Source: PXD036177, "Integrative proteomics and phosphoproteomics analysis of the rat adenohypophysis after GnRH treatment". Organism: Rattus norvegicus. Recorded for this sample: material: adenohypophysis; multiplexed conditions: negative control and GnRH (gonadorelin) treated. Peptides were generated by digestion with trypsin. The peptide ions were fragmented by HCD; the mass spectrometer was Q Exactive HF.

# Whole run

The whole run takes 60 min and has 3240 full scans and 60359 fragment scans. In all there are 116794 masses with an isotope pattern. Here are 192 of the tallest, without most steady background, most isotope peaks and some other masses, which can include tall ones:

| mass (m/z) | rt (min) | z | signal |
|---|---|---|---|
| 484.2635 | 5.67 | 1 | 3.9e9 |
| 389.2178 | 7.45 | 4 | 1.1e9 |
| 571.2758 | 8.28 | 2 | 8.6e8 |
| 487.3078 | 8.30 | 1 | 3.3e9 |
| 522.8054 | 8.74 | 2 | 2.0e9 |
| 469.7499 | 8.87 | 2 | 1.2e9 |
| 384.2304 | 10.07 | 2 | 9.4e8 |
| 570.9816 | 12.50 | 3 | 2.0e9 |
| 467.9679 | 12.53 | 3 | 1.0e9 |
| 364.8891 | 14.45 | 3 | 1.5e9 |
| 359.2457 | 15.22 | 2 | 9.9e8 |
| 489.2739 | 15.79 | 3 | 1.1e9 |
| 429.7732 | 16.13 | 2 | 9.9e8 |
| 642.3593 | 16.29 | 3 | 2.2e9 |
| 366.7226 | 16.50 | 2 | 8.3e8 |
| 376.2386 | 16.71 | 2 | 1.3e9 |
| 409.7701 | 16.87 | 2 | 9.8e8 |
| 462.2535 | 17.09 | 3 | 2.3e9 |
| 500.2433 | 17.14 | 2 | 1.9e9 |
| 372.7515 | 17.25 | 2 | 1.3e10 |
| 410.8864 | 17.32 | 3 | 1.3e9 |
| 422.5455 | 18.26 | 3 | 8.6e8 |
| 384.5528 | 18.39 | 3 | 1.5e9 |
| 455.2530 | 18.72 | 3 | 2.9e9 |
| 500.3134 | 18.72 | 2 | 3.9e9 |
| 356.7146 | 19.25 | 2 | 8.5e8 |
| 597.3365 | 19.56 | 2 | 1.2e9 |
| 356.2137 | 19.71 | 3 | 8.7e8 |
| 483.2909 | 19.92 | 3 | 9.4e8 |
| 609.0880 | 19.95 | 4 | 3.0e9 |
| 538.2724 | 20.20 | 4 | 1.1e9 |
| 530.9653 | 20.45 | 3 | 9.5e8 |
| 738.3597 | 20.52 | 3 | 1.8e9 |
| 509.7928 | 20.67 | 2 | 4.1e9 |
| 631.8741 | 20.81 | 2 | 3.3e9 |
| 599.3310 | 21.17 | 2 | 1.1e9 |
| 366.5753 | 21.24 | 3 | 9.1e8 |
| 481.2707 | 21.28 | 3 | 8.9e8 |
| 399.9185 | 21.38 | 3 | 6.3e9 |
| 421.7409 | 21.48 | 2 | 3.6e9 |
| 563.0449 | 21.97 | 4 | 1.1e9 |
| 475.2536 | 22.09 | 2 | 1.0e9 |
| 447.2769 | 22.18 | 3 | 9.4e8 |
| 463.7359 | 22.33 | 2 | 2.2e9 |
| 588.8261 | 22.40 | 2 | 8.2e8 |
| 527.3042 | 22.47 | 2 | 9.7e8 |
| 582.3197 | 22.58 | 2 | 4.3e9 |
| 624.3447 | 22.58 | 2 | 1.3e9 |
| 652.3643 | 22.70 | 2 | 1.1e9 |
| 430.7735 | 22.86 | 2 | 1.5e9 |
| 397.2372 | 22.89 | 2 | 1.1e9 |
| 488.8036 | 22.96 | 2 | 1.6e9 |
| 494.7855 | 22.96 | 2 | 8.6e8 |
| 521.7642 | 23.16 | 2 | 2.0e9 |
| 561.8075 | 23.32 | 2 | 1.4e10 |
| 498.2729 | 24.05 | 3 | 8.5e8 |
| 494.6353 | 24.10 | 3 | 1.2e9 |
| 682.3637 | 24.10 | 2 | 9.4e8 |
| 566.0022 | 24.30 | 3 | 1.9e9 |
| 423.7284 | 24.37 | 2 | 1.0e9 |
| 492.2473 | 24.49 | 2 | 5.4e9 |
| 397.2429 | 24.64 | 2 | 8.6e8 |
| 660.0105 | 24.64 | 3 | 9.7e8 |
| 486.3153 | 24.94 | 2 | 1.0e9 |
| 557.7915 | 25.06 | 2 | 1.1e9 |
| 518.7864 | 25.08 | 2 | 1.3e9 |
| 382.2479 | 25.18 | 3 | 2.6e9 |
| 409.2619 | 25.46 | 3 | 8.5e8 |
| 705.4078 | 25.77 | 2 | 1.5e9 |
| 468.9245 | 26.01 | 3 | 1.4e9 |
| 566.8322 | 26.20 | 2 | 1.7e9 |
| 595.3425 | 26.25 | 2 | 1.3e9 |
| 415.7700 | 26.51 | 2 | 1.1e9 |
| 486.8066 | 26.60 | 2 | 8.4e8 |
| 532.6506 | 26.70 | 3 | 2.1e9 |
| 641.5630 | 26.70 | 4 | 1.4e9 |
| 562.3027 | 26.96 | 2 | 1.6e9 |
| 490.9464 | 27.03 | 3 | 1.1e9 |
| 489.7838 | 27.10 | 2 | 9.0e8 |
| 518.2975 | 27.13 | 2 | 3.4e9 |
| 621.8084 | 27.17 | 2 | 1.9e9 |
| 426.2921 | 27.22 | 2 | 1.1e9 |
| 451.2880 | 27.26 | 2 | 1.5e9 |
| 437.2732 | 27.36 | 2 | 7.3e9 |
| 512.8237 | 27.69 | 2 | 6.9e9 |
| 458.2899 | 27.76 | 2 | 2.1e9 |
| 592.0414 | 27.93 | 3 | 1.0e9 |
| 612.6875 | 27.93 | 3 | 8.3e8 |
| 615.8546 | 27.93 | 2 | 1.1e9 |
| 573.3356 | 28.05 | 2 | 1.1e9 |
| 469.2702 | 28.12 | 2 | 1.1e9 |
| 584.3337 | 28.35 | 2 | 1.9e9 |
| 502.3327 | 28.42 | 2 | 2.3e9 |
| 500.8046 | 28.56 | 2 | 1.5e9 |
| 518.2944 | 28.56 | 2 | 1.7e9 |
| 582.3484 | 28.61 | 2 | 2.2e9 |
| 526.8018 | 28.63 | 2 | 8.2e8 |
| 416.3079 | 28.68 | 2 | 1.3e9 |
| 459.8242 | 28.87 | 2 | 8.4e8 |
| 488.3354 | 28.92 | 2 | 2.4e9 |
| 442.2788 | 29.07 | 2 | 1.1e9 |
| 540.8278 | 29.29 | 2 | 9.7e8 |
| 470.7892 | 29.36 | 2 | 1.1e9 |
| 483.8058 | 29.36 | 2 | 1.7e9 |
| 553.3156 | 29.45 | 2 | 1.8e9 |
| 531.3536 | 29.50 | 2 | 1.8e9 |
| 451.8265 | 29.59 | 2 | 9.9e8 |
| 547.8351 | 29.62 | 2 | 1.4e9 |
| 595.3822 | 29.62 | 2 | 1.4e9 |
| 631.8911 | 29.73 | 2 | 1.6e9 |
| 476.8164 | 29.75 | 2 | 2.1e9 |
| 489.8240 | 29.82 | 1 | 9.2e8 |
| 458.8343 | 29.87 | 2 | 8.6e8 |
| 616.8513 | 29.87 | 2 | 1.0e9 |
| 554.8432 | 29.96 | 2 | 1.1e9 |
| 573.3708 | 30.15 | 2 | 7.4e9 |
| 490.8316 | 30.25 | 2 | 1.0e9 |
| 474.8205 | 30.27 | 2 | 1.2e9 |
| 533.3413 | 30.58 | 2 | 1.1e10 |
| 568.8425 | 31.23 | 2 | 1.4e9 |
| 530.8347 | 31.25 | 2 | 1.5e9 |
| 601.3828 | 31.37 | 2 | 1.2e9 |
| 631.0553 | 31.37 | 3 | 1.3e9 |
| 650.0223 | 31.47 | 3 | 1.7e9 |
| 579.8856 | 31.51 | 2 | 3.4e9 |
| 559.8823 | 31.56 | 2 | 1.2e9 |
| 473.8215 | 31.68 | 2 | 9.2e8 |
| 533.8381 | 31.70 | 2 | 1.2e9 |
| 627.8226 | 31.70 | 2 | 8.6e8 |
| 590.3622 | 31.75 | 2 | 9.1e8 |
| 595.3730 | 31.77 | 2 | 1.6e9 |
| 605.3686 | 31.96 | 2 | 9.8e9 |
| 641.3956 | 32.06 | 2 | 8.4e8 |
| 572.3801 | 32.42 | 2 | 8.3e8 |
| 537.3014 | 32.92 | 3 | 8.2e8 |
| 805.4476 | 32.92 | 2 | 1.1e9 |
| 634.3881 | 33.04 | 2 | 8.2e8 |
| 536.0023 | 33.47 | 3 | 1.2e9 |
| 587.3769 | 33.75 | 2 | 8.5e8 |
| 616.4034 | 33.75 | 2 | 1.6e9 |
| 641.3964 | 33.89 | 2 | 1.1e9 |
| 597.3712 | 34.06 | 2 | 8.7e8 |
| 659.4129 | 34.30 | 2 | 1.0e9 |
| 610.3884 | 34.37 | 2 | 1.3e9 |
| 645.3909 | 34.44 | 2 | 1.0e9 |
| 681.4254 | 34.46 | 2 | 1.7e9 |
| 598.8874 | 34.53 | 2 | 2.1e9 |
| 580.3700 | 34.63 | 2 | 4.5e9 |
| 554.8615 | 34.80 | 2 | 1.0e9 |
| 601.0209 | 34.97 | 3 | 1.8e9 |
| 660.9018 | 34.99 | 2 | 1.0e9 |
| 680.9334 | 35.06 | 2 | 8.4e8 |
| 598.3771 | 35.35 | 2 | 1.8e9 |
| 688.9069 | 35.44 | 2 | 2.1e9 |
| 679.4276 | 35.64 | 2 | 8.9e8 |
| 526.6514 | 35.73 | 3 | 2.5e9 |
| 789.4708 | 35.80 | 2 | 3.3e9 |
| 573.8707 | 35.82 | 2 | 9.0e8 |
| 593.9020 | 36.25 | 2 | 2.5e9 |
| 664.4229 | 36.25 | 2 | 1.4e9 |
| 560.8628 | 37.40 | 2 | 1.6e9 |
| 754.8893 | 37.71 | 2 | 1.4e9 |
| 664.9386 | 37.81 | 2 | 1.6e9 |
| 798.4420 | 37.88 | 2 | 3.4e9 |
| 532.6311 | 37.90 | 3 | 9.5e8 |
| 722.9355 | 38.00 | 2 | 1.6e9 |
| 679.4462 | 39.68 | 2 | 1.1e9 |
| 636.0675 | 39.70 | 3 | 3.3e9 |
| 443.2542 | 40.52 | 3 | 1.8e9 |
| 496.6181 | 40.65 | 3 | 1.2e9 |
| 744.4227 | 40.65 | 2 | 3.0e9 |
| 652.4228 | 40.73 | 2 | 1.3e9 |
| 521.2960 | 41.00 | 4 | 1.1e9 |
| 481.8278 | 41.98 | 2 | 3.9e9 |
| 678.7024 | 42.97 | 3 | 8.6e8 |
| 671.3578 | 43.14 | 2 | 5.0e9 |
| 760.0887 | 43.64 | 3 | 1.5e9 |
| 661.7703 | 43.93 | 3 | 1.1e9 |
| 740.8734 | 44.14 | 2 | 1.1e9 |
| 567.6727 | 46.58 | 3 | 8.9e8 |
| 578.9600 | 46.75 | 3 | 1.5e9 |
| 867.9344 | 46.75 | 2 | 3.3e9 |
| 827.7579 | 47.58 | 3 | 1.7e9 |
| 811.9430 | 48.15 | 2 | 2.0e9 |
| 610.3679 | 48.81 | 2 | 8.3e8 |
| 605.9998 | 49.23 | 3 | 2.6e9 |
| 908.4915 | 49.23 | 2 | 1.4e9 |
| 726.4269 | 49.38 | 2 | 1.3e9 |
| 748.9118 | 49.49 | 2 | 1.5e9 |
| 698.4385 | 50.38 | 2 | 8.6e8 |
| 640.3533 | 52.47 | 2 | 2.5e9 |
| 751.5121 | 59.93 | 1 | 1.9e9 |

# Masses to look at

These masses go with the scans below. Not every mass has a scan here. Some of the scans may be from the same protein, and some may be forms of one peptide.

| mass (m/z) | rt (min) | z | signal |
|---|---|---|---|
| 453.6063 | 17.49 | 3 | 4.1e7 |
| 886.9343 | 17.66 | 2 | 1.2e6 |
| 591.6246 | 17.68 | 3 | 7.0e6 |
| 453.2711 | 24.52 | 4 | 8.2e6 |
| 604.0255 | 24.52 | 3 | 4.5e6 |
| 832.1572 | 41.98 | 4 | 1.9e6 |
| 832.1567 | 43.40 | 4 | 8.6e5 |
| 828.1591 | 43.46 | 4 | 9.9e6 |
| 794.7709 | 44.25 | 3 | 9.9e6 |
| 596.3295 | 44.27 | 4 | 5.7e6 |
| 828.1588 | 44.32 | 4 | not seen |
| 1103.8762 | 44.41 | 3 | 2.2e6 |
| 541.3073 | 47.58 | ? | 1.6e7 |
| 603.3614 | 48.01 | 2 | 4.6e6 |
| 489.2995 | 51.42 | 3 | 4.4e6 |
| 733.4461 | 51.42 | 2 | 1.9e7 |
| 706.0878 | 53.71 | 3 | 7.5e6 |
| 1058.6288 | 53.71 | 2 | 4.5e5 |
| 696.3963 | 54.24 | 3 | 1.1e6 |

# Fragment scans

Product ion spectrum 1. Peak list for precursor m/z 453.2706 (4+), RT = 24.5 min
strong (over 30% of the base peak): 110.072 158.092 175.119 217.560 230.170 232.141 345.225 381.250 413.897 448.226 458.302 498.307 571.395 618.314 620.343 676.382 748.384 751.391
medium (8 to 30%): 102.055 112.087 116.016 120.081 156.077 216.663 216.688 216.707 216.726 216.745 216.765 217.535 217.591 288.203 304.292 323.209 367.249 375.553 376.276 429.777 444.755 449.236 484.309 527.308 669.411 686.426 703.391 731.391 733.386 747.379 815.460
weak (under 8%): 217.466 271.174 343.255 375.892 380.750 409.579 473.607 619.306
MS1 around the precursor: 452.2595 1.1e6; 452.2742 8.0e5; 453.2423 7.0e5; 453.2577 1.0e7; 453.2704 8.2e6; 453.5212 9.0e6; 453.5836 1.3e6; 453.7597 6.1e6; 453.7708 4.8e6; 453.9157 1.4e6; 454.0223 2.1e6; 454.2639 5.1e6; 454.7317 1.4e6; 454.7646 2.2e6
Candidate sequences:
#1 [TMT6plex]-SSK[TMT6plex]PHEDIIGIR (99%)
Peak labels: {"imm. E": 102.055, "imm. H": 110.072, "imm. R-NH3": 112.087, "y(1)-NH3": 158.092, "y(1)": 175.119, "tag ion": 230.170, "y(2)-NH3": 271.174, "y(2)": 288.203, "y(3)": 345.225, "b(6)^3": 375.553, "b(3)^2": 381.250, "b(7)^3": 413.897, "b(4)^2": 429.777, "b(5)^2": 498.307, "y(5)": 571.395, "b(7)^2": 620.343, "y(6)": 686.426, "y(7)": 815.460}

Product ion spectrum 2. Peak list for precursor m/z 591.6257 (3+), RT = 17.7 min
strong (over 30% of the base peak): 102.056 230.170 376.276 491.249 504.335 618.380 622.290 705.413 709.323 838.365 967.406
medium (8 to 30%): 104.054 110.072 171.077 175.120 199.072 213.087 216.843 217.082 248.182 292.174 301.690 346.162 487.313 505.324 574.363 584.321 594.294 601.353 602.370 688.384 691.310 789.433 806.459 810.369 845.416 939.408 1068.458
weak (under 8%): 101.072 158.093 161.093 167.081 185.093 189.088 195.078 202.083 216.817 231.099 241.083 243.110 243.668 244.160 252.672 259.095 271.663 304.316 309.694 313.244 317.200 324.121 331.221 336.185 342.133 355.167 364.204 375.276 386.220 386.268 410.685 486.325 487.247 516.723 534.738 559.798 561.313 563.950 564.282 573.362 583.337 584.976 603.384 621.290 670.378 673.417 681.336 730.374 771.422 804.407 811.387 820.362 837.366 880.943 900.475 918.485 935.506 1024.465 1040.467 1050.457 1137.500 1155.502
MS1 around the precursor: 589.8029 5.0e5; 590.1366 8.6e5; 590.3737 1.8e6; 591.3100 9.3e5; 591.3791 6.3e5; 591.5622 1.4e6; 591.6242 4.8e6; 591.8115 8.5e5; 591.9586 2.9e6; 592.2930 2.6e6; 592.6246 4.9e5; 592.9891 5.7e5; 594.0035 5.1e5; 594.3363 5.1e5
Candidate sequences:
#1 [TMT6plex]-TC[Carbamidomethyl]MSEETSNQK[TMT6plex] (99%)
Peak labels: {"imm. Q": 101.072, "imm. E": 102.056, "imm. M": 104.054, "internal-TS-CO": 161.093, "internal-TS-H2O": 171.077, "internal-TS": 189.088, "internal-SE-H2O": 199.072, "internal-SN": 202.083, "internal-ET-H2O": 213.087, "internal-SE": 217.082, "tag ion": 230.170, "internal-ET": 231.099, "internal-EE-H2O": 241.083, "internal-NQ": 243.110, "y(2)-NH3^2": 244.160, "y(2)^2": 252.672, "internal-EE": 259.095, "y(3)^2": 309.694, "b(1)": 331.221, "y(1)": 376.276, "y(2)-H2O": 486.325, "y(2)-NH3": 487.313, "b(2)": 491.249, "y(2)": 504.335, "a(3)": 594.294, "y(3)-NH3": 601.353, "y(3)": 618.380, "b(3)": 622.290, "y(4)-NH3": 688.384, "b(4)-H2O": 691.310, "y(4)": 705.413, "b(4)": 709.323, "y(5)-NH3": 789.433, "y(5)": 806.459, "a(5)": 810.369, "b(5)-H2O": 820.362, "b(5)": 838.365, "y(6)-NH3": 918.485, "y(6)": 935.506, "b(6)": 967.406, "a(7)": 1040.467, "b(7)-H2O": 1050.457, "b(7)": 1068.458, "b(8)": 1155.502}

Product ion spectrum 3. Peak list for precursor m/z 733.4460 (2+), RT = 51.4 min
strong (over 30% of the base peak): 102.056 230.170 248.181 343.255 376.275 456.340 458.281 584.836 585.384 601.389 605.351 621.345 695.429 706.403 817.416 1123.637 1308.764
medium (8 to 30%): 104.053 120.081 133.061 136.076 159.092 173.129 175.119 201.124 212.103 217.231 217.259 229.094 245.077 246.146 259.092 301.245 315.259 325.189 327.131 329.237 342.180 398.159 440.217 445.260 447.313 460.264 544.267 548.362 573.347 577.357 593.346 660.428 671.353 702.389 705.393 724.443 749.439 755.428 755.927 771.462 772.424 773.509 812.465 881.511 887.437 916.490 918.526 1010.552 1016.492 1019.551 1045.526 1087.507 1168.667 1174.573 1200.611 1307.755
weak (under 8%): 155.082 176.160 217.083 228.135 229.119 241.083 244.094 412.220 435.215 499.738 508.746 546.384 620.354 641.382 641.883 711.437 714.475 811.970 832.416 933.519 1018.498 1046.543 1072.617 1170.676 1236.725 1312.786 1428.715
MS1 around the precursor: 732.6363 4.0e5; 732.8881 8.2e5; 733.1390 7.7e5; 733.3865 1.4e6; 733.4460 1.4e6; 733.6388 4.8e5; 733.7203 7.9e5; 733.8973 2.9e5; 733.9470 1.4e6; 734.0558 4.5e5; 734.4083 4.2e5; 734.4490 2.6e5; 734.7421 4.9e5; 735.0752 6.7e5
Candidate sequences:
#1 [TMT6plex]-IIEWFTAK[TMT6plex] (99%)
Peak labels: {"imm. E": 102.056, "imm. F": 120.081, "imm. W": 159.092, "tag ion": 230.170, "a(1)": 315.259, "b(1)": 343.255, "y(1)": 376.275, "y(2)": 447.313, "b(2)": 456.340, "y(3)": 548.362, "b(3)": 585.384, "y(4)": 695.429, "precursor-H2O^2": 724.443, "b(4)": 771.462, "y(5)": 881.511, "b(5)": 918.526, "y(6)": 1010.552, "y(7)": 1123.637}

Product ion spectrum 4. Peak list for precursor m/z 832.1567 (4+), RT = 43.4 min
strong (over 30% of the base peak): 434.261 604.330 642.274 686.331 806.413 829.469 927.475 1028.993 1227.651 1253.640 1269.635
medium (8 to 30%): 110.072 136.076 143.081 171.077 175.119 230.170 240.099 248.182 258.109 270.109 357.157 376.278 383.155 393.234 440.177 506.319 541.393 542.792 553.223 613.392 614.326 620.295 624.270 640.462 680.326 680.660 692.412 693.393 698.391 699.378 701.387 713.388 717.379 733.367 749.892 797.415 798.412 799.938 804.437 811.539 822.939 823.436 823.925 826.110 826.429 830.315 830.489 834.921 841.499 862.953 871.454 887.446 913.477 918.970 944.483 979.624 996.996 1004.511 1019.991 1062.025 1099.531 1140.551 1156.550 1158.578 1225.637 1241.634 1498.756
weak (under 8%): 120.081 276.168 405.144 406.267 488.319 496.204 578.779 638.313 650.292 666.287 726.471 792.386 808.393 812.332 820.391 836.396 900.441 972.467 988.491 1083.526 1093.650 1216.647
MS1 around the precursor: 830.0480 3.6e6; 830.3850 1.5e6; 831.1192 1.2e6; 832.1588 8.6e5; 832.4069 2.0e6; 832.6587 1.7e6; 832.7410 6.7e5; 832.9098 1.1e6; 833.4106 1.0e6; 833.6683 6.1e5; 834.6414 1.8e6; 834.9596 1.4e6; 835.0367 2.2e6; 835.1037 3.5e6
Candidate sequences:
#1 [TMT6plex]-GFP[Oxidation]GP[Oxidation]P[Oxidation]GPDGLP[Oxidation]GSMGP[Oxidation]P[Oxidation]GTPSVDHGFLVTR (35%)
#2 [TMT6plex]-GFP[Oxidation]GPP[Oxidation]GP[Oxidation]DGLP[Oxidation]GSMGP[Oxidation]P[Oxidation]GTPSVDHGFLVTR (30%)
#3 [TMT6plex]-GFP[Oxidation]GPP[Oxidation]GP[Oxidation]DGLP[Oxidation]GSM[Oxidation]GPP[Oxidation]GTPSVDHGFLVTR (5%)
Too few site-determining ions to place the modification firmly.
Peak labels (best match): {"imm. H": 110.072, "imm. F": 120.081, "internal-P[Oxidation]G-CO": 143.081, "internal-P[Oxidation]G": 171.077, "y(1)": 175.119, "tag ion": 230.170, "internal-P[Oxidation]GS-H2O": 240.099, "internal-P[Oxidation]GS": 258.109, "internal-GPD": 270.109, "y(2)": 276.168, "internal-P[Oxidation]GPD": 383.155, "a(2)": 406.267, "b(2)": 434.261, "internal-P[Oxidation]GPDG": 440.177, "y(4)": 488.319, "internal-P[Oxidation]P[Oxidation]GPD": 496.204, "internal-P[Oxidation]P[Oxidation]GPDG": 553.223, "b(4)": 604.330, "y(11)^2": 614.326, "y(20)^3": 686.331, "y(6)": 692.412, "b(5)": 717.379, "y(14)^2": 749.892, "y(15)^2": 806.413, "y(7)": 829.469, "y(16)^2": 834.921, "b(7)": 887.446, "y(17)^2": 900.441, "y(8)-NH3": 927.475, "y(19)^2": 972.467, "y(20)-H2O^2": 1019.991, "y(20)^2": 1028.993, "b(9)": 1099.531, "b(10)": 1156.550, "y(11)": 1227.651, "a(11)": 1241.634, "b(11)": 1269.635, "y(14)": 1498.756}

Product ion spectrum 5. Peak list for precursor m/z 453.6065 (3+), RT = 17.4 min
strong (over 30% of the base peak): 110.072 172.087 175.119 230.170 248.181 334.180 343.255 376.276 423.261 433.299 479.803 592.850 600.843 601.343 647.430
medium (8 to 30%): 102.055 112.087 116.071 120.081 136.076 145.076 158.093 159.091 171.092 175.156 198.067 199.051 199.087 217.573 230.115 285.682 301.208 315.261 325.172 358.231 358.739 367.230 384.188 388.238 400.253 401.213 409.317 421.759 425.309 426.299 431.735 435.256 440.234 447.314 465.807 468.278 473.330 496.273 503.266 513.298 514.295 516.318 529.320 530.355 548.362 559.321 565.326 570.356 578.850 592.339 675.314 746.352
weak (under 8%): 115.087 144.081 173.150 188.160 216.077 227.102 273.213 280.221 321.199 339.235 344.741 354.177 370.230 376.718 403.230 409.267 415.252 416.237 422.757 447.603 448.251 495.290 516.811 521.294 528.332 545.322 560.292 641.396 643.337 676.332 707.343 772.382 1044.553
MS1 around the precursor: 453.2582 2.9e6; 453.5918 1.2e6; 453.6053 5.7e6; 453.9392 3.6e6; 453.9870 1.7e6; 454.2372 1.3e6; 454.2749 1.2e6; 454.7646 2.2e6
Candidate sequences:
#1 [TMT6plex]-K[TMT6plex]EEIPER (99%)
Peak labels: {"imm. E": 102.055, "imm. R-NH3": 112.087, "y(1)-NH3": 158.093, "y(1)": 175.119, "tag ion": 230.170, "b(2)^2": 358.739, "y(3)-NH3": 384.188, "y(3)": 401.213, "b(3)^2": 423.261, "precursor-H2O^3": 447.603, "b(4)^2": 479.803, "y(4)": 514.295, "b(5)^2": 528.332, "b(6)^2": 592.850, "y(5)": 643.337, "y(6)": 772.382}

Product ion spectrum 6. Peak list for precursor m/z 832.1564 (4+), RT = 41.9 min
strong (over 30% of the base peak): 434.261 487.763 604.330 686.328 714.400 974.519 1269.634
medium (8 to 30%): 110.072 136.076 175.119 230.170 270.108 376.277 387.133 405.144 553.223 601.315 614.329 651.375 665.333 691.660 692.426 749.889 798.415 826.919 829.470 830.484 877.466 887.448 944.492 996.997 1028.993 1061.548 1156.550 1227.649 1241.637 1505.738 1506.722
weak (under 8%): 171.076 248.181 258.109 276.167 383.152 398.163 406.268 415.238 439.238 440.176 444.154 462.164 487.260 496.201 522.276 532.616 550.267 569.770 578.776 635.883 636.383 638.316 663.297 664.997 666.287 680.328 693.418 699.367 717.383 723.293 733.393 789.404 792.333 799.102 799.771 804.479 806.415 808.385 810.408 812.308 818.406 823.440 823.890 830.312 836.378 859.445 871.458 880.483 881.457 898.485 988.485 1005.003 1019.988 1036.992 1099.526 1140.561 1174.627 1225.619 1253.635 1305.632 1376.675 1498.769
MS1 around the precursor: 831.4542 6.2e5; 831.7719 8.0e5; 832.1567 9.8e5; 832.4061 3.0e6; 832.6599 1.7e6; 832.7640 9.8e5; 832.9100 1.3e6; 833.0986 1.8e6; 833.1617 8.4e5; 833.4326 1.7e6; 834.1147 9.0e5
Candidate sequences:
#1 [TMT6plex]-GFP[Oxidation]GP[Oxidation]P[Oxidation]GPDGLP[Oxidation]GSM[Oxidation]GPP[Oxidation]GTPSVDHGFLVTR (70%)
Peak labels: {"imm. H": 110.072, "internal-P[Oxidation]G": 171.076, "y(1)": 175.119, "tag ion": 230.170, "internal-P[Oxidation]GS": 258.109, "internal-GPD": 270.108, "y(2)": 276.167, "internal-P[Oxidation]GSM[Oxidation]": 405.144, "a(2)": 406.268, "y(7)^2": 415.238, "b(2)": 434.261, "internal-P[Oxidation]GPDG": 440.176, "internal-P[Oxidation]GSM[Oxidation]G": 462.164, "internal-P[Oxidation]P[Oxidation]GPD": 496.201, "y(15)^3": 532.616, "internal-P[Oxidation]P[Oxidation]GPDG": 553.223, "b(4)": 604.330, "y(11)^2": 614.329, "y(20)^3": 686.328, "b(5)-H2O": 699.367, "b(5)": 717.383, "y(14)^2": 749.889, "y(15)-H2O^2": 789.404, "y(15)^2": 798.415, "y(16)-NH3^2": 818.406, "y(16)^2": 826.919, "y(7)": 829.470, "b(7)": 887.448, "y(8)": 944.492, "y(20)-CH4SO^2": 996.997, "y(20)-H2O^2": 1019.988, "y(20)^2": 1028.993, "b(9)": 1099.526, "b(10)": 1156.550, "y(11)": 1227.649, "a(11)": 1241.637, "b(11)": 1269.634, "y(14)": 1498.769}

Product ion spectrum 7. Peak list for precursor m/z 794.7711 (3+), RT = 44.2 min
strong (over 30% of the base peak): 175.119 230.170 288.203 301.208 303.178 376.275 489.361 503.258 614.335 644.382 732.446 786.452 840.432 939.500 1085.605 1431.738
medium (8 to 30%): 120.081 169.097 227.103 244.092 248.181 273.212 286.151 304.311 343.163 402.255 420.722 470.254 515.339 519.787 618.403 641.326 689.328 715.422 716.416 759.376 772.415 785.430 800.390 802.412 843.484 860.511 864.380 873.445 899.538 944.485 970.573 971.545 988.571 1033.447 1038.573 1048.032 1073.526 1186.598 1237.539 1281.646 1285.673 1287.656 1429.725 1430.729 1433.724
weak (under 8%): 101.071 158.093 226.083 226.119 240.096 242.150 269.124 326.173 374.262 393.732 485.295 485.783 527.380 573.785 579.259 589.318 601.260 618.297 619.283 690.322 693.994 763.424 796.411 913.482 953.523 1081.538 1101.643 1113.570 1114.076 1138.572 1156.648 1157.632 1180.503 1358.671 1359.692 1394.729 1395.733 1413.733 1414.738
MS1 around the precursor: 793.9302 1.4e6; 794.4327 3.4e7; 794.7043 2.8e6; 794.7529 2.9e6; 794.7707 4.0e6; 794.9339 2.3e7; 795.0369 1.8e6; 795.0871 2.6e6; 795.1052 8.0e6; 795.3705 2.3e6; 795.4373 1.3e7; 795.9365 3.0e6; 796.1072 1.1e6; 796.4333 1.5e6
Candidate sequences:
#1 [TMT6plex]-SPAEPEVVNEIQQNELK[TMT6plex] (99%)
Peak labels: {"imm. Q": 101.071, "tag ion": 230.170, "internal-PEV": 326.173, "internal-VNE": 343.163, "y(1)": 376.275, "b(3)": 485.295, "y(6)-H2O^2": 485.783, "y(2)": 489.361, "b(4)": 614.335, "y(3)": 618.403, "y(4)-NH3": 715.422, "y(4)": 732.446, "y(11)-NH3^2": 763.424, "b(6)": 840.432, "y(5)-NH3": 843.484, "y(5)": 860.511, "b(7)": 939.500, "y(6)-NH3": 971.545, "y(6)": 988.571, "b(8)": 1038.573, "y(7)": 1101.643, "b(10)": 1281.646, "b(11)": 1394.729, "b(11) iso1": 1395.733}
Apparently also in the isolation window: [TMT6plex]-ATLEAAIADAEQR, charge 2, m/z 794.43; its peaks: y(1) 175.119, y(2) 303.178, b(2) 402.255, y(4) 503.258, b(3) 515.339, b(4) 644.382, b(6) 786.452, y(7) 802.412, y(8) 873.445, b(7) 899.538, y(9) 944.485, b(8) 970.573, y(10) 1073.526, b(9) 1085.605, b(10) 1156.648, y(12) 1287.656

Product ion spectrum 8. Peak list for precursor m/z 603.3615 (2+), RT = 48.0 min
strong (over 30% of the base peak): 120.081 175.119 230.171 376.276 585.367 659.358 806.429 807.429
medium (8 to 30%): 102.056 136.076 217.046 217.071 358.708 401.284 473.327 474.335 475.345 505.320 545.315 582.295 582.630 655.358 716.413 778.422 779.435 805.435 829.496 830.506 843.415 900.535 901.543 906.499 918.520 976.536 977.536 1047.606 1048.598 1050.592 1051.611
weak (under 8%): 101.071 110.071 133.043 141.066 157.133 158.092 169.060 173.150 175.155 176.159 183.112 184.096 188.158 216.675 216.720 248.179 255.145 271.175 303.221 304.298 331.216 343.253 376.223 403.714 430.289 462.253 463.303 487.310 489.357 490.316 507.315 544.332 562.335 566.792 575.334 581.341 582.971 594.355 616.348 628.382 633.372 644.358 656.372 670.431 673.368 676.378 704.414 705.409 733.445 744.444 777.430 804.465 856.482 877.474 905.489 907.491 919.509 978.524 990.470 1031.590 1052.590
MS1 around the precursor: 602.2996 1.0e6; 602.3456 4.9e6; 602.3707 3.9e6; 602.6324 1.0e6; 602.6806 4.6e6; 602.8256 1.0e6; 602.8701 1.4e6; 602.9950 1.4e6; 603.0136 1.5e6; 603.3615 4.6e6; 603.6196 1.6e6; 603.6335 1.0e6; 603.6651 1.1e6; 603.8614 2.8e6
Candidate sequences:
#1 [TMT6plex]-TMLTELLR (90%)
Peak labels: {"imm. E": 102.056, "y(1)-NH3": 158.092, "y(1)": 175.119, "y(2)-NH3": 271.175, "a(1)": 303.221, "b(1)": 331.216, "y(3)": 401.284, "b(2)": 462.253, "b(3)": 575.334, "precursor-H2O^2": 594.355, "b(4)": 676.378, "y(6)": 744.444, "a(5)": 777.430, "b(5)": 805.435, "b(6)": 918.520, "b(7)": 1031.590}

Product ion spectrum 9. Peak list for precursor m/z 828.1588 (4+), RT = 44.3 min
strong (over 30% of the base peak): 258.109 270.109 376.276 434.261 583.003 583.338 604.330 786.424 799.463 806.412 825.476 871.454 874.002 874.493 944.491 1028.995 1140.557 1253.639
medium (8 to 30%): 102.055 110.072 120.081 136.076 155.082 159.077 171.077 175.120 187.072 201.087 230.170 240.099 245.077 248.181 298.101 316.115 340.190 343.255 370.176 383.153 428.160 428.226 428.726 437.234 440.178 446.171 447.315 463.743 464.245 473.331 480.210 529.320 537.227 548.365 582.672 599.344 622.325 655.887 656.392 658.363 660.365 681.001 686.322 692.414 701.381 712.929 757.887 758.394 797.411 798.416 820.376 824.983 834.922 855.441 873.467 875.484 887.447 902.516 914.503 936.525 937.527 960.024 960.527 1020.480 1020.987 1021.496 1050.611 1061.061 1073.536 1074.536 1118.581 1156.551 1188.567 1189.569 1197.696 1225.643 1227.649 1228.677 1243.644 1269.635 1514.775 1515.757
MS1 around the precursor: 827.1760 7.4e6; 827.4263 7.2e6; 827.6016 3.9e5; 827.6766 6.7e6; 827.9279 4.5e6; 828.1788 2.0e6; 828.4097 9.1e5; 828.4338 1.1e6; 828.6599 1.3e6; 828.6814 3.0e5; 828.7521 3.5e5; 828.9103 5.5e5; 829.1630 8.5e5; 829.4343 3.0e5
Candidate sequences:
#1 [TMT6plex]-GFP[Oxidation]GPP[Oxidation]GPDGLPGSM[Oxidation]GPP[Oxidation]GTP[Oxidation]SVDHGFLVTR (35%)
Peak labels: {"imm. H": 110.072, "imm. F": 120.081, "y(1)": 175.120, "tag ion": 230.170, "internal-GPD": 270.109, "b(2)": 434.261, "internal-P[Oxidation]GPDG": 440.178, "internal-PGSM[Oxidation]G": 446.171, "y(8)-H2O^2": 463.743, "y(8)-H2O^2 iso1": 464.245, "internal-PP[Oxidation]GPD": 480.210, "b(4)": 604.330, "y(11)^2": 622.325, "y(6)": 692.414, "b(5)": 701.381, "y(14)^2": 757.887, "y(14)^2 iso1": 758.394, "y(15)-H2O^2": 797.411, "y(15)^2": 806.412, "y(16)^2": 834.922, "b(7)": 871.454, "y(8)": 944.491, "y(20)-NH3^2": 1020.480, "y(20)-NH3^2 iso1": 1020.987, "y(20)-NH3^2 iso2": 1021.496, "y(20)^2": 1028.995, "b(10)": 1140.557, "y(11)-H2O": 1225.643, "y(11)": 1243.644, "b(11)": 1253.639, "y(14)": 1514.775}

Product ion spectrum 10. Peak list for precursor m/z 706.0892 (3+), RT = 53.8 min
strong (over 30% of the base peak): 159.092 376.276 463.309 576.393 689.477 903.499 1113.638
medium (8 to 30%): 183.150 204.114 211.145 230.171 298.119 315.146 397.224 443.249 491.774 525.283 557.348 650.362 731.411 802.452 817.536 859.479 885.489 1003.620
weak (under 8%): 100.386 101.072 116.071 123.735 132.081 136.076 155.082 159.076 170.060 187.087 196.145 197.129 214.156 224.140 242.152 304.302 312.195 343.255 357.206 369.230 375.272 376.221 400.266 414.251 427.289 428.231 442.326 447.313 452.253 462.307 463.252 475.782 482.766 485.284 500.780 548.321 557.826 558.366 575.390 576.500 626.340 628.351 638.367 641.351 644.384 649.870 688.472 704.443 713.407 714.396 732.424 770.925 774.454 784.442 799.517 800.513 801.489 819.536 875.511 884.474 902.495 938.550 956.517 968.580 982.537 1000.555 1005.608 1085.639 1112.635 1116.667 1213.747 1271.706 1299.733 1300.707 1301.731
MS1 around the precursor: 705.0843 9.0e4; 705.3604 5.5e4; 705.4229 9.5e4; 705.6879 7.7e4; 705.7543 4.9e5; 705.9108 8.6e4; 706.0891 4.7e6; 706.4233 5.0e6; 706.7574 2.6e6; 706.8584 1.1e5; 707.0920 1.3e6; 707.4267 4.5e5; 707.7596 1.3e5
Candidate sequences:
#1 [TMT6plex]-LVDSSATPIWQLISK[TMT6plex] (99%)
Peak labels: {"imm. Q": 101.072, "internal-SA": 159.076, "imm. W": 159.092, "internal-PI-CO": 183.150, "internal-PI": 211.145, "internal-QL-CO": 214.156, "tag ion": 230.171, "internal-QL": 242.152, "internal-TPI": 312.195, "internal-WQ": 315.146, "b(1)": 343.255, "y(1)": 376.276, "internal-PIW": 397.224, "y(5)-H2O^2": 400.266, "internal-IWQ": 428.231, "b(2)": 442.326, "y(2)": 463.309, "internal-PIWQ": 525.283, "b(3)": 557.348, "y(3)": 576.393, "internal-PIWQL": 638.367, "b(4)": 644.384, "y(4)": 689.477, "b(5)-H2O": 713.407, "b(5)": 731.411, "a(6)": 774.454, "b(6)-H2O": 784.442, "y(5)-H2O": 799.517, "y(5)-NH3": 800.513, "b(6)": 802.452, "y(5)": 817.536, "a(7)": 875.511, "b(7)-H2O": 885.489, "b(7)": 903.499, "b(8)-H2O": 982.537, "b(8)": 1000.555, "y(6)": 1003.620, "a(9)": 1085.639, "b(9)": 1113.638, "y(8)": 1213.747}

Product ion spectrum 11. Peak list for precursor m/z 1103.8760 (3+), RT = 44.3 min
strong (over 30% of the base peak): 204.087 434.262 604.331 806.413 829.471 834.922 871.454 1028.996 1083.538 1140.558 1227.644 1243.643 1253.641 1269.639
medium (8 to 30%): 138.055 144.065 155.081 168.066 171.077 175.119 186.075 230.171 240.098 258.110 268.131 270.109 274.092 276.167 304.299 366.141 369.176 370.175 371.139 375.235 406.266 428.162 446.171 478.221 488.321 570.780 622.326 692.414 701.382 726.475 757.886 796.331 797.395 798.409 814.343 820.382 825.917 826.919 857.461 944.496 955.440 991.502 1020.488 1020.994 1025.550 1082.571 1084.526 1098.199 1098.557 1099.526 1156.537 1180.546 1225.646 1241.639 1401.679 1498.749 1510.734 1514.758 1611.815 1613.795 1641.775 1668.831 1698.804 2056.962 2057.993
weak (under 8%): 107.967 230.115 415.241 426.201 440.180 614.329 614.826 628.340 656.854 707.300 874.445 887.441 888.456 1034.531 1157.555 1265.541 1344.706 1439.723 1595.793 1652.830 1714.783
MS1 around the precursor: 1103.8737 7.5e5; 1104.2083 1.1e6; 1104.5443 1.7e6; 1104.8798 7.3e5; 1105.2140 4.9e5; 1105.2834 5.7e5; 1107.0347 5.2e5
Candidate sequences:
#1 [TMT6plex]-GFP[Oxidation]GPP[Oxidation]GPDGLP[Oxidation]GSMGPP[Oxidation]GTP[Oxidation]SVDHGFLVTR (70%)
Peak labels: {"internal-GP": 155.081, "internal-P[Oxidation]G": 171.077, "y(1)": 175.119, "tag ion": 230.171, "internal-P[Oxidation]GS-H2O": 240.098, "internal-P[Oxidation]GS": 258.110, "internal-P[Oxidation]GP": 268.131, "internal-GPD": 270.109, "y(2)": 276.167, "internal-PP[Oxidation]GT": 369.176, "y(3)": 375.235, "a(2)": 406.266, "y(7)^2": 415.241, "b(2)": 434.262, "internal-P[Oxidation]GPDG": 440.180, "internal-P[Oxidation]GSMG": 446.171, "y(4)": 488.321, "b(4)": 604.331, "y(11)^2": 622.326, "y(6)": 692.414, "b(5)": 701.382, "y(14)^2": 757.886, "y(15)^2": 806.413, "y(16)-H2O^2": 825.917, "y(7)": 829.471, "y(16)^2": 834.922, "b(7)": 871.454, "y(8)": 944.496, "y(20)-NH3^2": 1020.488, "y(20)-NH3^2 iso1": 1020.994, "y(9)-H2O": 1025.550, "y(20)^2": 1028.996, "b(9)": 1083.538, "precursor-NH3^3": 1098.199, "b(10)": 1140.558, "y(11)-H2O": 1225.646, "y(11)": 1243.643, "b(11)": 1253.641, "y(12)": 1344.706, "b(14)": 1510.734, "y(14)": 1514.758, "y(15)": 1611.815, "a(15)": 1613.795, "b(15)": 1641.775, "y(16)": 1668.831, "b(16)": 1698.804, "y(20)": 2056.962}

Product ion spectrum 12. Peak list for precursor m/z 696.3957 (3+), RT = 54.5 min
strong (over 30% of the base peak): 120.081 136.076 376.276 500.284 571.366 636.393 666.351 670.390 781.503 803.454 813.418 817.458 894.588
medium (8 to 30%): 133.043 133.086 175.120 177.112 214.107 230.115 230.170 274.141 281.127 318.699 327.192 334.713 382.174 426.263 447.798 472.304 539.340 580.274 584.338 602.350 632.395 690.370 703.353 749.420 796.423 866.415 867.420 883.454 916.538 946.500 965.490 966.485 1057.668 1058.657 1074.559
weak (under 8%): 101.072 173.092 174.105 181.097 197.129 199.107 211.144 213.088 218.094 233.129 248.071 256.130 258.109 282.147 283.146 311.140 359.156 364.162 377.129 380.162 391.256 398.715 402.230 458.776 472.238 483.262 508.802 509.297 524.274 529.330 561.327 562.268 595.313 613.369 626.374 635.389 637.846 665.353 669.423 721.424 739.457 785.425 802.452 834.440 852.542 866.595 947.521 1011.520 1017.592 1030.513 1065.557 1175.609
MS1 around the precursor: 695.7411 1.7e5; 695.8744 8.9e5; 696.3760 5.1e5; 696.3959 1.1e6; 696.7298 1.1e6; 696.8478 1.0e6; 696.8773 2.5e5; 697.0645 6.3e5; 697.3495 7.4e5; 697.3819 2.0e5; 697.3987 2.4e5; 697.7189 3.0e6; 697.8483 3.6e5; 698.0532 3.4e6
Candidate sequences:
#1 [TMT6plex]-ELVPLLYFSC[Carbamidomethyl]PYK[TMT6plex] (99%)
Peak labels: {"imm. F": 120.081, "imm. C(cam)": 133.043, "imm. Y": 136.076, "tag ion": 230.170, "y(3)^2": 318.699, "y(1)": 376.276, "y(4)^2": 398.715, "y(2)": 539.340, "b(3)": 571.366, "y(3)": 636.393, "b(5)": 781.503, "y(4)": 796.423, "a(6)": 866.595, "y(5)": 883.454, "b(6)": 894.588}

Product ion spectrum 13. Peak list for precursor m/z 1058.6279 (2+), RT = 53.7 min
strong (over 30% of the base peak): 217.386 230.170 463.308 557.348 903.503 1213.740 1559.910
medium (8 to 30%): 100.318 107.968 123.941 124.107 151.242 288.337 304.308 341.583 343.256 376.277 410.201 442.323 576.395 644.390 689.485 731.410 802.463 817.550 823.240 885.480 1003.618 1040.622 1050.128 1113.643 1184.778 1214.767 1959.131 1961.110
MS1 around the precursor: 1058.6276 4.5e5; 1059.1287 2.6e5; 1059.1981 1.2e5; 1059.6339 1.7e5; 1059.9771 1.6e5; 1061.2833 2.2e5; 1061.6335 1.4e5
Same neutral mass as scan 10, at another charge and at about the same time. The peaks in common include scan 10's b(9), y(1), y(2), y(3), y(4), y(5), y(6) and y(8).
Candidate sequences:
#1 [TMT6plex]-LVDSSATPIWQLISK[TMT6plex] (99%)
Peak labels: {"tag ion": 230.170, "b(1)": 343.256, "y(1)": 376.277, "b(2)": 442.323, "y(2)": 463.308, "b(3)": 557.348, "y(3)": 576.395, "b(4)": 644.390, "y(4)": 689.485, "b(5)": 731.410, "b(6)": 802.463, "y(5)": 817.550, "b(7)-H2O": 885.480, "b(7)": 903.503, "y(6)": 1003.618, "precursor-NH3^2": 1050.128, "b(9)": 1113.643, "y(8)": 1213.740, "y(12)": 1559.910}

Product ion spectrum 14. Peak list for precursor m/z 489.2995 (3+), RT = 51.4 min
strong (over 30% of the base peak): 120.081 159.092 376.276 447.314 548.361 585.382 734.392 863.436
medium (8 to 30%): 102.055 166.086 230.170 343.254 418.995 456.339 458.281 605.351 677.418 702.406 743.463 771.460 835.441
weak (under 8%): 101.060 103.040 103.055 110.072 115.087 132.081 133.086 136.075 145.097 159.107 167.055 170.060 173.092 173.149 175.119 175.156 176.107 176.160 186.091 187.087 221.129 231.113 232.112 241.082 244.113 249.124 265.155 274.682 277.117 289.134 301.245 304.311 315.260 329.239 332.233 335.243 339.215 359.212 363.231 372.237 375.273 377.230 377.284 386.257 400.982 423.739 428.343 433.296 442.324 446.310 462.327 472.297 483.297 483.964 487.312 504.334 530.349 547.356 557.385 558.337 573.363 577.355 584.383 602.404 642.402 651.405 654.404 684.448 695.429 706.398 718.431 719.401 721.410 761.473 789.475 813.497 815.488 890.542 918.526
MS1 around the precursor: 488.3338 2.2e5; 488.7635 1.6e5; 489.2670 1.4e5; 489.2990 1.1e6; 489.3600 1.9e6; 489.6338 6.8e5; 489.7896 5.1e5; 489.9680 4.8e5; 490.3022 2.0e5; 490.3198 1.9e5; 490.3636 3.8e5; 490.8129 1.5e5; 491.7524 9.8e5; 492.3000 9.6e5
The same neutral mass as scan 3, at another charge and at about the same time. The peaks in common include that scan's b(2), b(3), b(4), b(5), y(1), y(2), y(3) and y(4).
Candidate sequences:
#1 [TMT6plex]-IIEWFTAK[TMT6plex] (99%)
Peak labels: {"imm. E": 102.055, "imm. F": 120.081, "internal-TA-CO": 145.097, "imm. W": 159.092, "internal-TA": 173.092, "internal-FT-CO": 221.129, "tag ion": 230.170, "internal-FT-H2O": 231.113, "internal-FT": 249.124, "y(3)^2": 274.682, "a(1)": 315.260, "y(4)-H2O^2": 339.215, "b(1)": 343.254, "y(1)": 376.276, "a(2)": 428.343, "y(2)": 447.314, "b(2)": 456.339, "precursor-H2O^3": 483.297, "y(3)-H2O": 530.349, "y(3)": 548.361, "a(3)": 557.385, "b(3)": 585.382, "y(4)-H2O": 677.418, "y(4)": 695.429, "a(4)": 743.463, "b(4)": 771.460, "b(5)": 918.526}

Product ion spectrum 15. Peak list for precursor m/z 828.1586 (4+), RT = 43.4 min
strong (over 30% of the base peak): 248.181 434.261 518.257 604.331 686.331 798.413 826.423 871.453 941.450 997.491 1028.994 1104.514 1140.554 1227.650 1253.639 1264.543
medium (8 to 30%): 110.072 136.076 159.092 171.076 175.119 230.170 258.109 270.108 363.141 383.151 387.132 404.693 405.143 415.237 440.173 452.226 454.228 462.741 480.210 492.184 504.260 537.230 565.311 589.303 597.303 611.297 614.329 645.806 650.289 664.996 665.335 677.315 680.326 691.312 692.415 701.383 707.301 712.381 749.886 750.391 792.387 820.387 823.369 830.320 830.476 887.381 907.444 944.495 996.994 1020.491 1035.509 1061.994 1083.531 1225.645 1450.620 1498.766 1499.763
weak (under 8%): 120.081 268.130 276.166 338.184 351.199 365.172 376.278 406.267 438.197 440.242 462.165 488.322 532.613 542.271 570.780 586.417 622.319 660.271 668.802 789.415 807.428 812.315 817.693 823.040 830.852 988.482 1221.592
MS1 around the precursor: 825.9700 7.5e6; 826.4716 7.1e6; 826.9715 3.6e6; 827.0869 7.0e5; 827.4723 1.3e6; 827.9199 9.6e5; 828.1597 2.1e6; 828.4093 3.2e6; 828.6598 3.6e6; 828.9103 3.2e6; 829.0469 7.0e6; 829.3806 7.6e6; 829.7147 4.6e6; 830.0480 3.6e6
Candidate sequences:
#1 [TMT6plex]-GFP[Oxidation]GPP[Oxidation]GPDGLP[Oxidation]GSM[Oxidation]GPP[Oxidation]GTPSVDHGFLVTR (70%)
Peak labels: {"imm. H": 110.072, "imm. F": 120.081, "y(1)": 175.119, "tag ion": 230.170, "internal-P[Oxidation]GS": 258.109, "internal-P[Oxidation]GP": 268.130, "internal-GPD": 270.108, "y(2)": 276.166, "internal-P[Oxidation]GSM[Oxidation]": 405.143, "a(2)": 406.267, "y(7)^2": 415.237, "b(2)": 434.261, "internal-P[Oxidation]GPP[Oxidation]G": 438.197, "internal-P[Oxidation]GSM[Oxidation]G": 462.165, "internal-PP[Oxidation]GPD": 480.210, "y(4)": 488.322, "y(15)^3": 532.613, "internal-PP[Oxidation]GPDG": 537.230, "b(4)": 604.331, "y(11)^2": 614.329, "y(20)^3": 686.331, "y(6)": 692.415, "b(5)": 701.383, "y(14)^2": 749.886, "y(14)^2 iso1": 750.391, "y(15)-H2O^2": 789.415, "y(15)^2": 798.413, "b(7)": 871.453, "y(8)": 944.495, "y(20)-CH4SO^2": 996.994, "y(20)-CH4SO^2 iso1": 997.491, "y(20)^2": 1028.994, "b(9)": 1083.531, "b(10)": 1140.554, "a(11)": 1225.645, "y(11)": 1227.650, "b(11)": 1253.639, "y(14)": 1498.766, "y(14) iso1": 1499.763}

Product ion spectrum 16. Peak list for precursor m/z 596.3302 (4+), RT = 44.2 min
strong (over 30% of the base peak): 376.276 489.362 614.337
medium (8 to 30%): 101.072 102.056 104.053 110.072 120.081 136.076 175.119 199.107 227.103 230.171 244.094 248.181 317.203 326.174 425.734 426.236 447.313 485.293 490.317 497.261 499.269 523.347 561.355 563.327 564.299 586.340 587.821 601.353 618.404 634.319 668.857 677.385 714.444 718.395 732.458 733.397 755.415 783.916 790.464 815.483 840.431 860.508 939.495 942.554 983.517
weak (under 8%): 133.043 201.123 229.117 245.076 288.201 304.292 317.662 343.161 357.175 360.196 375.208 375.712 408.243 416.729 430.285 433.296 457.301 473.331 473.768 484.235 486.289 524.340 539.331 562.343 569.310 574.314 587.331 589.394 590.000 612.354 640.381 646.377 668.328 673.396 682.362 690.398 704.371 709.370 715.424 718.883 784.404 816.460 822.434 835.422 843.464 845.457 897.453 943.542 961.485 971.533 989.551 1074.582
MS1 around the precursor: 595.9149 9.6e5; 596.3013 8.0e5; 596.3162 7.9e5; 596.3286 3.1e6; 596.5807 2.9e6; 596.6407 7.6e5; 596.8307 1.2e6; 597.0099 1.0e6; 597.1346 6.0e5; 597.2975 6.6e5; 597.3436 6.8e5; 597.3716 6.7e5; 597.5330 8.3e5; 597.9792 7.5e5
Same neutral mass as scan 7, at another charge and at about the same time. Shared peaks include scan 7's b(3), b(4), b(6), b(7), y(1), y(2), y(3) and y(5).
Candidate sequences:
#1 [TMT6plex]-SPAEPEVVNEIQQNELK[TMT6plex] (99%)
Peak labels: {"imm. Q": 101.072, "imm. E": 102.056, "tag ion": 230.171, "b(1)": 317.203, "internal-PEV": 326.174, "internal-VNE": 343.161, "internal-NEI": 357.175, "y(1)": 376.276, "a(3)": 457.301, "b(3)": 485.293, "y(2)": 489.362, "a(4)": 586.340, "b(4)": 614.337, "y(3)": 618.404, "internal-PEVVNE": 668.328, "y(4)-H2O": 714.444, "y(4)-NH3": 715.424, "b(6)": 840.431, "y(5)": 860.508, "b(7)": 939.495, "y(6)-NH3": 971.533}
Apparently also in the isolation window: [TMT6plex]-AVNSILDLVHHANR, charge 3, m/z 596.67; its peaks: y(1) 175.119, y(4) 497.261, b(4) 601.353, y(5) 634.319, b(7) 942.554, y(9) 1074.582

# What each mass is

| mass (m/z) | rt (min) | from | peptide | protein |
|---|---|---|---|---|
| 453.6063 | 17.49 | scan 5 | [TMT6plex]-K[TMT6plex]EEIPER | Enpp5 |
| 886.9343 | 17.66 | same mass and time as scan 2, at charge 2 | [TMT6plex]-TC[Carbamidomethyl]MSEETSNQK[TMT6plex] | Vezf1 |
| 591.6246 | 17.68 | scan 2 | [TMT6plex]-TC[Carbamidomethyl]MSEETSNQK[TMT6plex] | Vezf1 |
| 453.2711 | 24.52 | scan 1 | [TMT6plex]-SSK[TMT6plex]PHEDIIGIR | Inpp5f |
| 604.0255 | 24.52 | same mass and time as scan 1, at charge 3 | [TMT6plex]-SSK[TMT6plex]PHEDIIGIR | Inpp5f |
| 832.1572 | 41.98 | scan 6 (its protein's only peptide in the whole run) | [TMT6plex]-GFP[Oxidation]GP[Oxidation]P[Oxidation]GPDGLP[Oxidation]GSM[Oxidation]GPP[Oxidation]GTPSVDHGFLVTR (uncertain) | Col4a1, if the peptide is right (rests on one peptide) |
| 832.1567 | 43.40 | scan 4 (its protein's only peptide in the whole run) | [TMT6plex]-GFP[Oxidation]GP[Oxidation]P[Oxidation]GPDGLP[Oxidation]GSMGP[Oxidation]P[Oxidation]GTPSVDHGFLVTR (only a guess) | Col4a1, if the peptide is right (rests on one peptide) |
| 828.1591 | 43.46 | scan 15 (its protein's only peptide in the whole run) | [TMT6plex]-GFP[Oxidation]GPP[Oxidation]GPDGLP[Oxidation]GSM[Oxidation]GPP[Oxidation]GTPSVDHGFLVTR (uncertain) | Col4a1, if the peptide is right (rests on one peptide) |
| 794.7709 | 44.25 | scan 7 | [TMT6plex]-SPAEPEVVNEIQQNELK[TMT6plex] | Inpp5f |
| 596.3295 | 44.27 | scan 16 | [TMT6plex]-SPAEPEVVNEIQQNELK[TMT6plex] | Inpp5f |
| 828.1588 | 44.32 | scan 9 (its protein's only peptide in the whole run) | [TMT6plex]-GFP[Oxidation]GPP[Oxidation]GPDGLPGSM[Oxidation]GPP[Oxidation]GTP[Oxidation]SVDHGFLVTR (only a guess) | Col4a1, if the peptide is right (rests on one peptide) |
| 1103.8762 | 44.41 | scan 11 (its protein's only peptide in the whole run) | [TMT6plex]-GFP[Oxidation]GPP[Oxidation]GPDGLP[Oxidation]GSMGPP[Oxidation]GTP[Oxidation]SVDHGFLVTR (uncertain) | Col4a1, if the peptide is right (rests on one peptide) |
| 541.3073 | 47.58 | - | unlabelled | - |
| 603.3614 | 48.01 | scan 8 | [TMT6plex]-TMLTELLR | Virma |
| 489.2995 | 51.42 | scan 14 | [TMT6plex]-IIEWFTAK[TMT6plex] | Enpp5 |
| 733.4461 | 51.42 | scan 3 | [TMT6plex]-IIEWFTAK[TMT6plex] | Enpp5 |
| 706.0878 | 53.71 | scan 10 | [TMT6plex]-LVDSSATPIWQLISK[TMT6plex] | Ubl4a |
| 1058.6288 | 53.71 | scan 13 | [TMT6plex]-LVDSSATPIWQLISK[TMT6plex] | Ubl4a |
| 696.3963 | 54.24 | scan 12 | [TMT6plex]-ELVPLLYFSC[Carbamidomethyl]PYK[TMT6plex] | Virma |

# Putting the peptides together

- Scans 1, 7 and 16: 2 peptides of Inositol polyphosphate-5-phosphatase F (Inpp5f, A0A8I5ZLP4). These scans cover residues 761-772 and 1111-1127 of its 1140 residues.
- Scans 3, 5 and 14: 2 peptides of Ectonucleotide pyrophosphatase/phosphodiesterase family member 5 (Enpp5, P84039). These scans cover residues 170-177 and 298-304 of its 477 residues.
- Scans 8 and 12: 2 peptides of Vir like m6A methyltransferase associated (Virma, D3ZKC9). These scans cover residues 470-482 and 1140-1147 of its 1931 residues.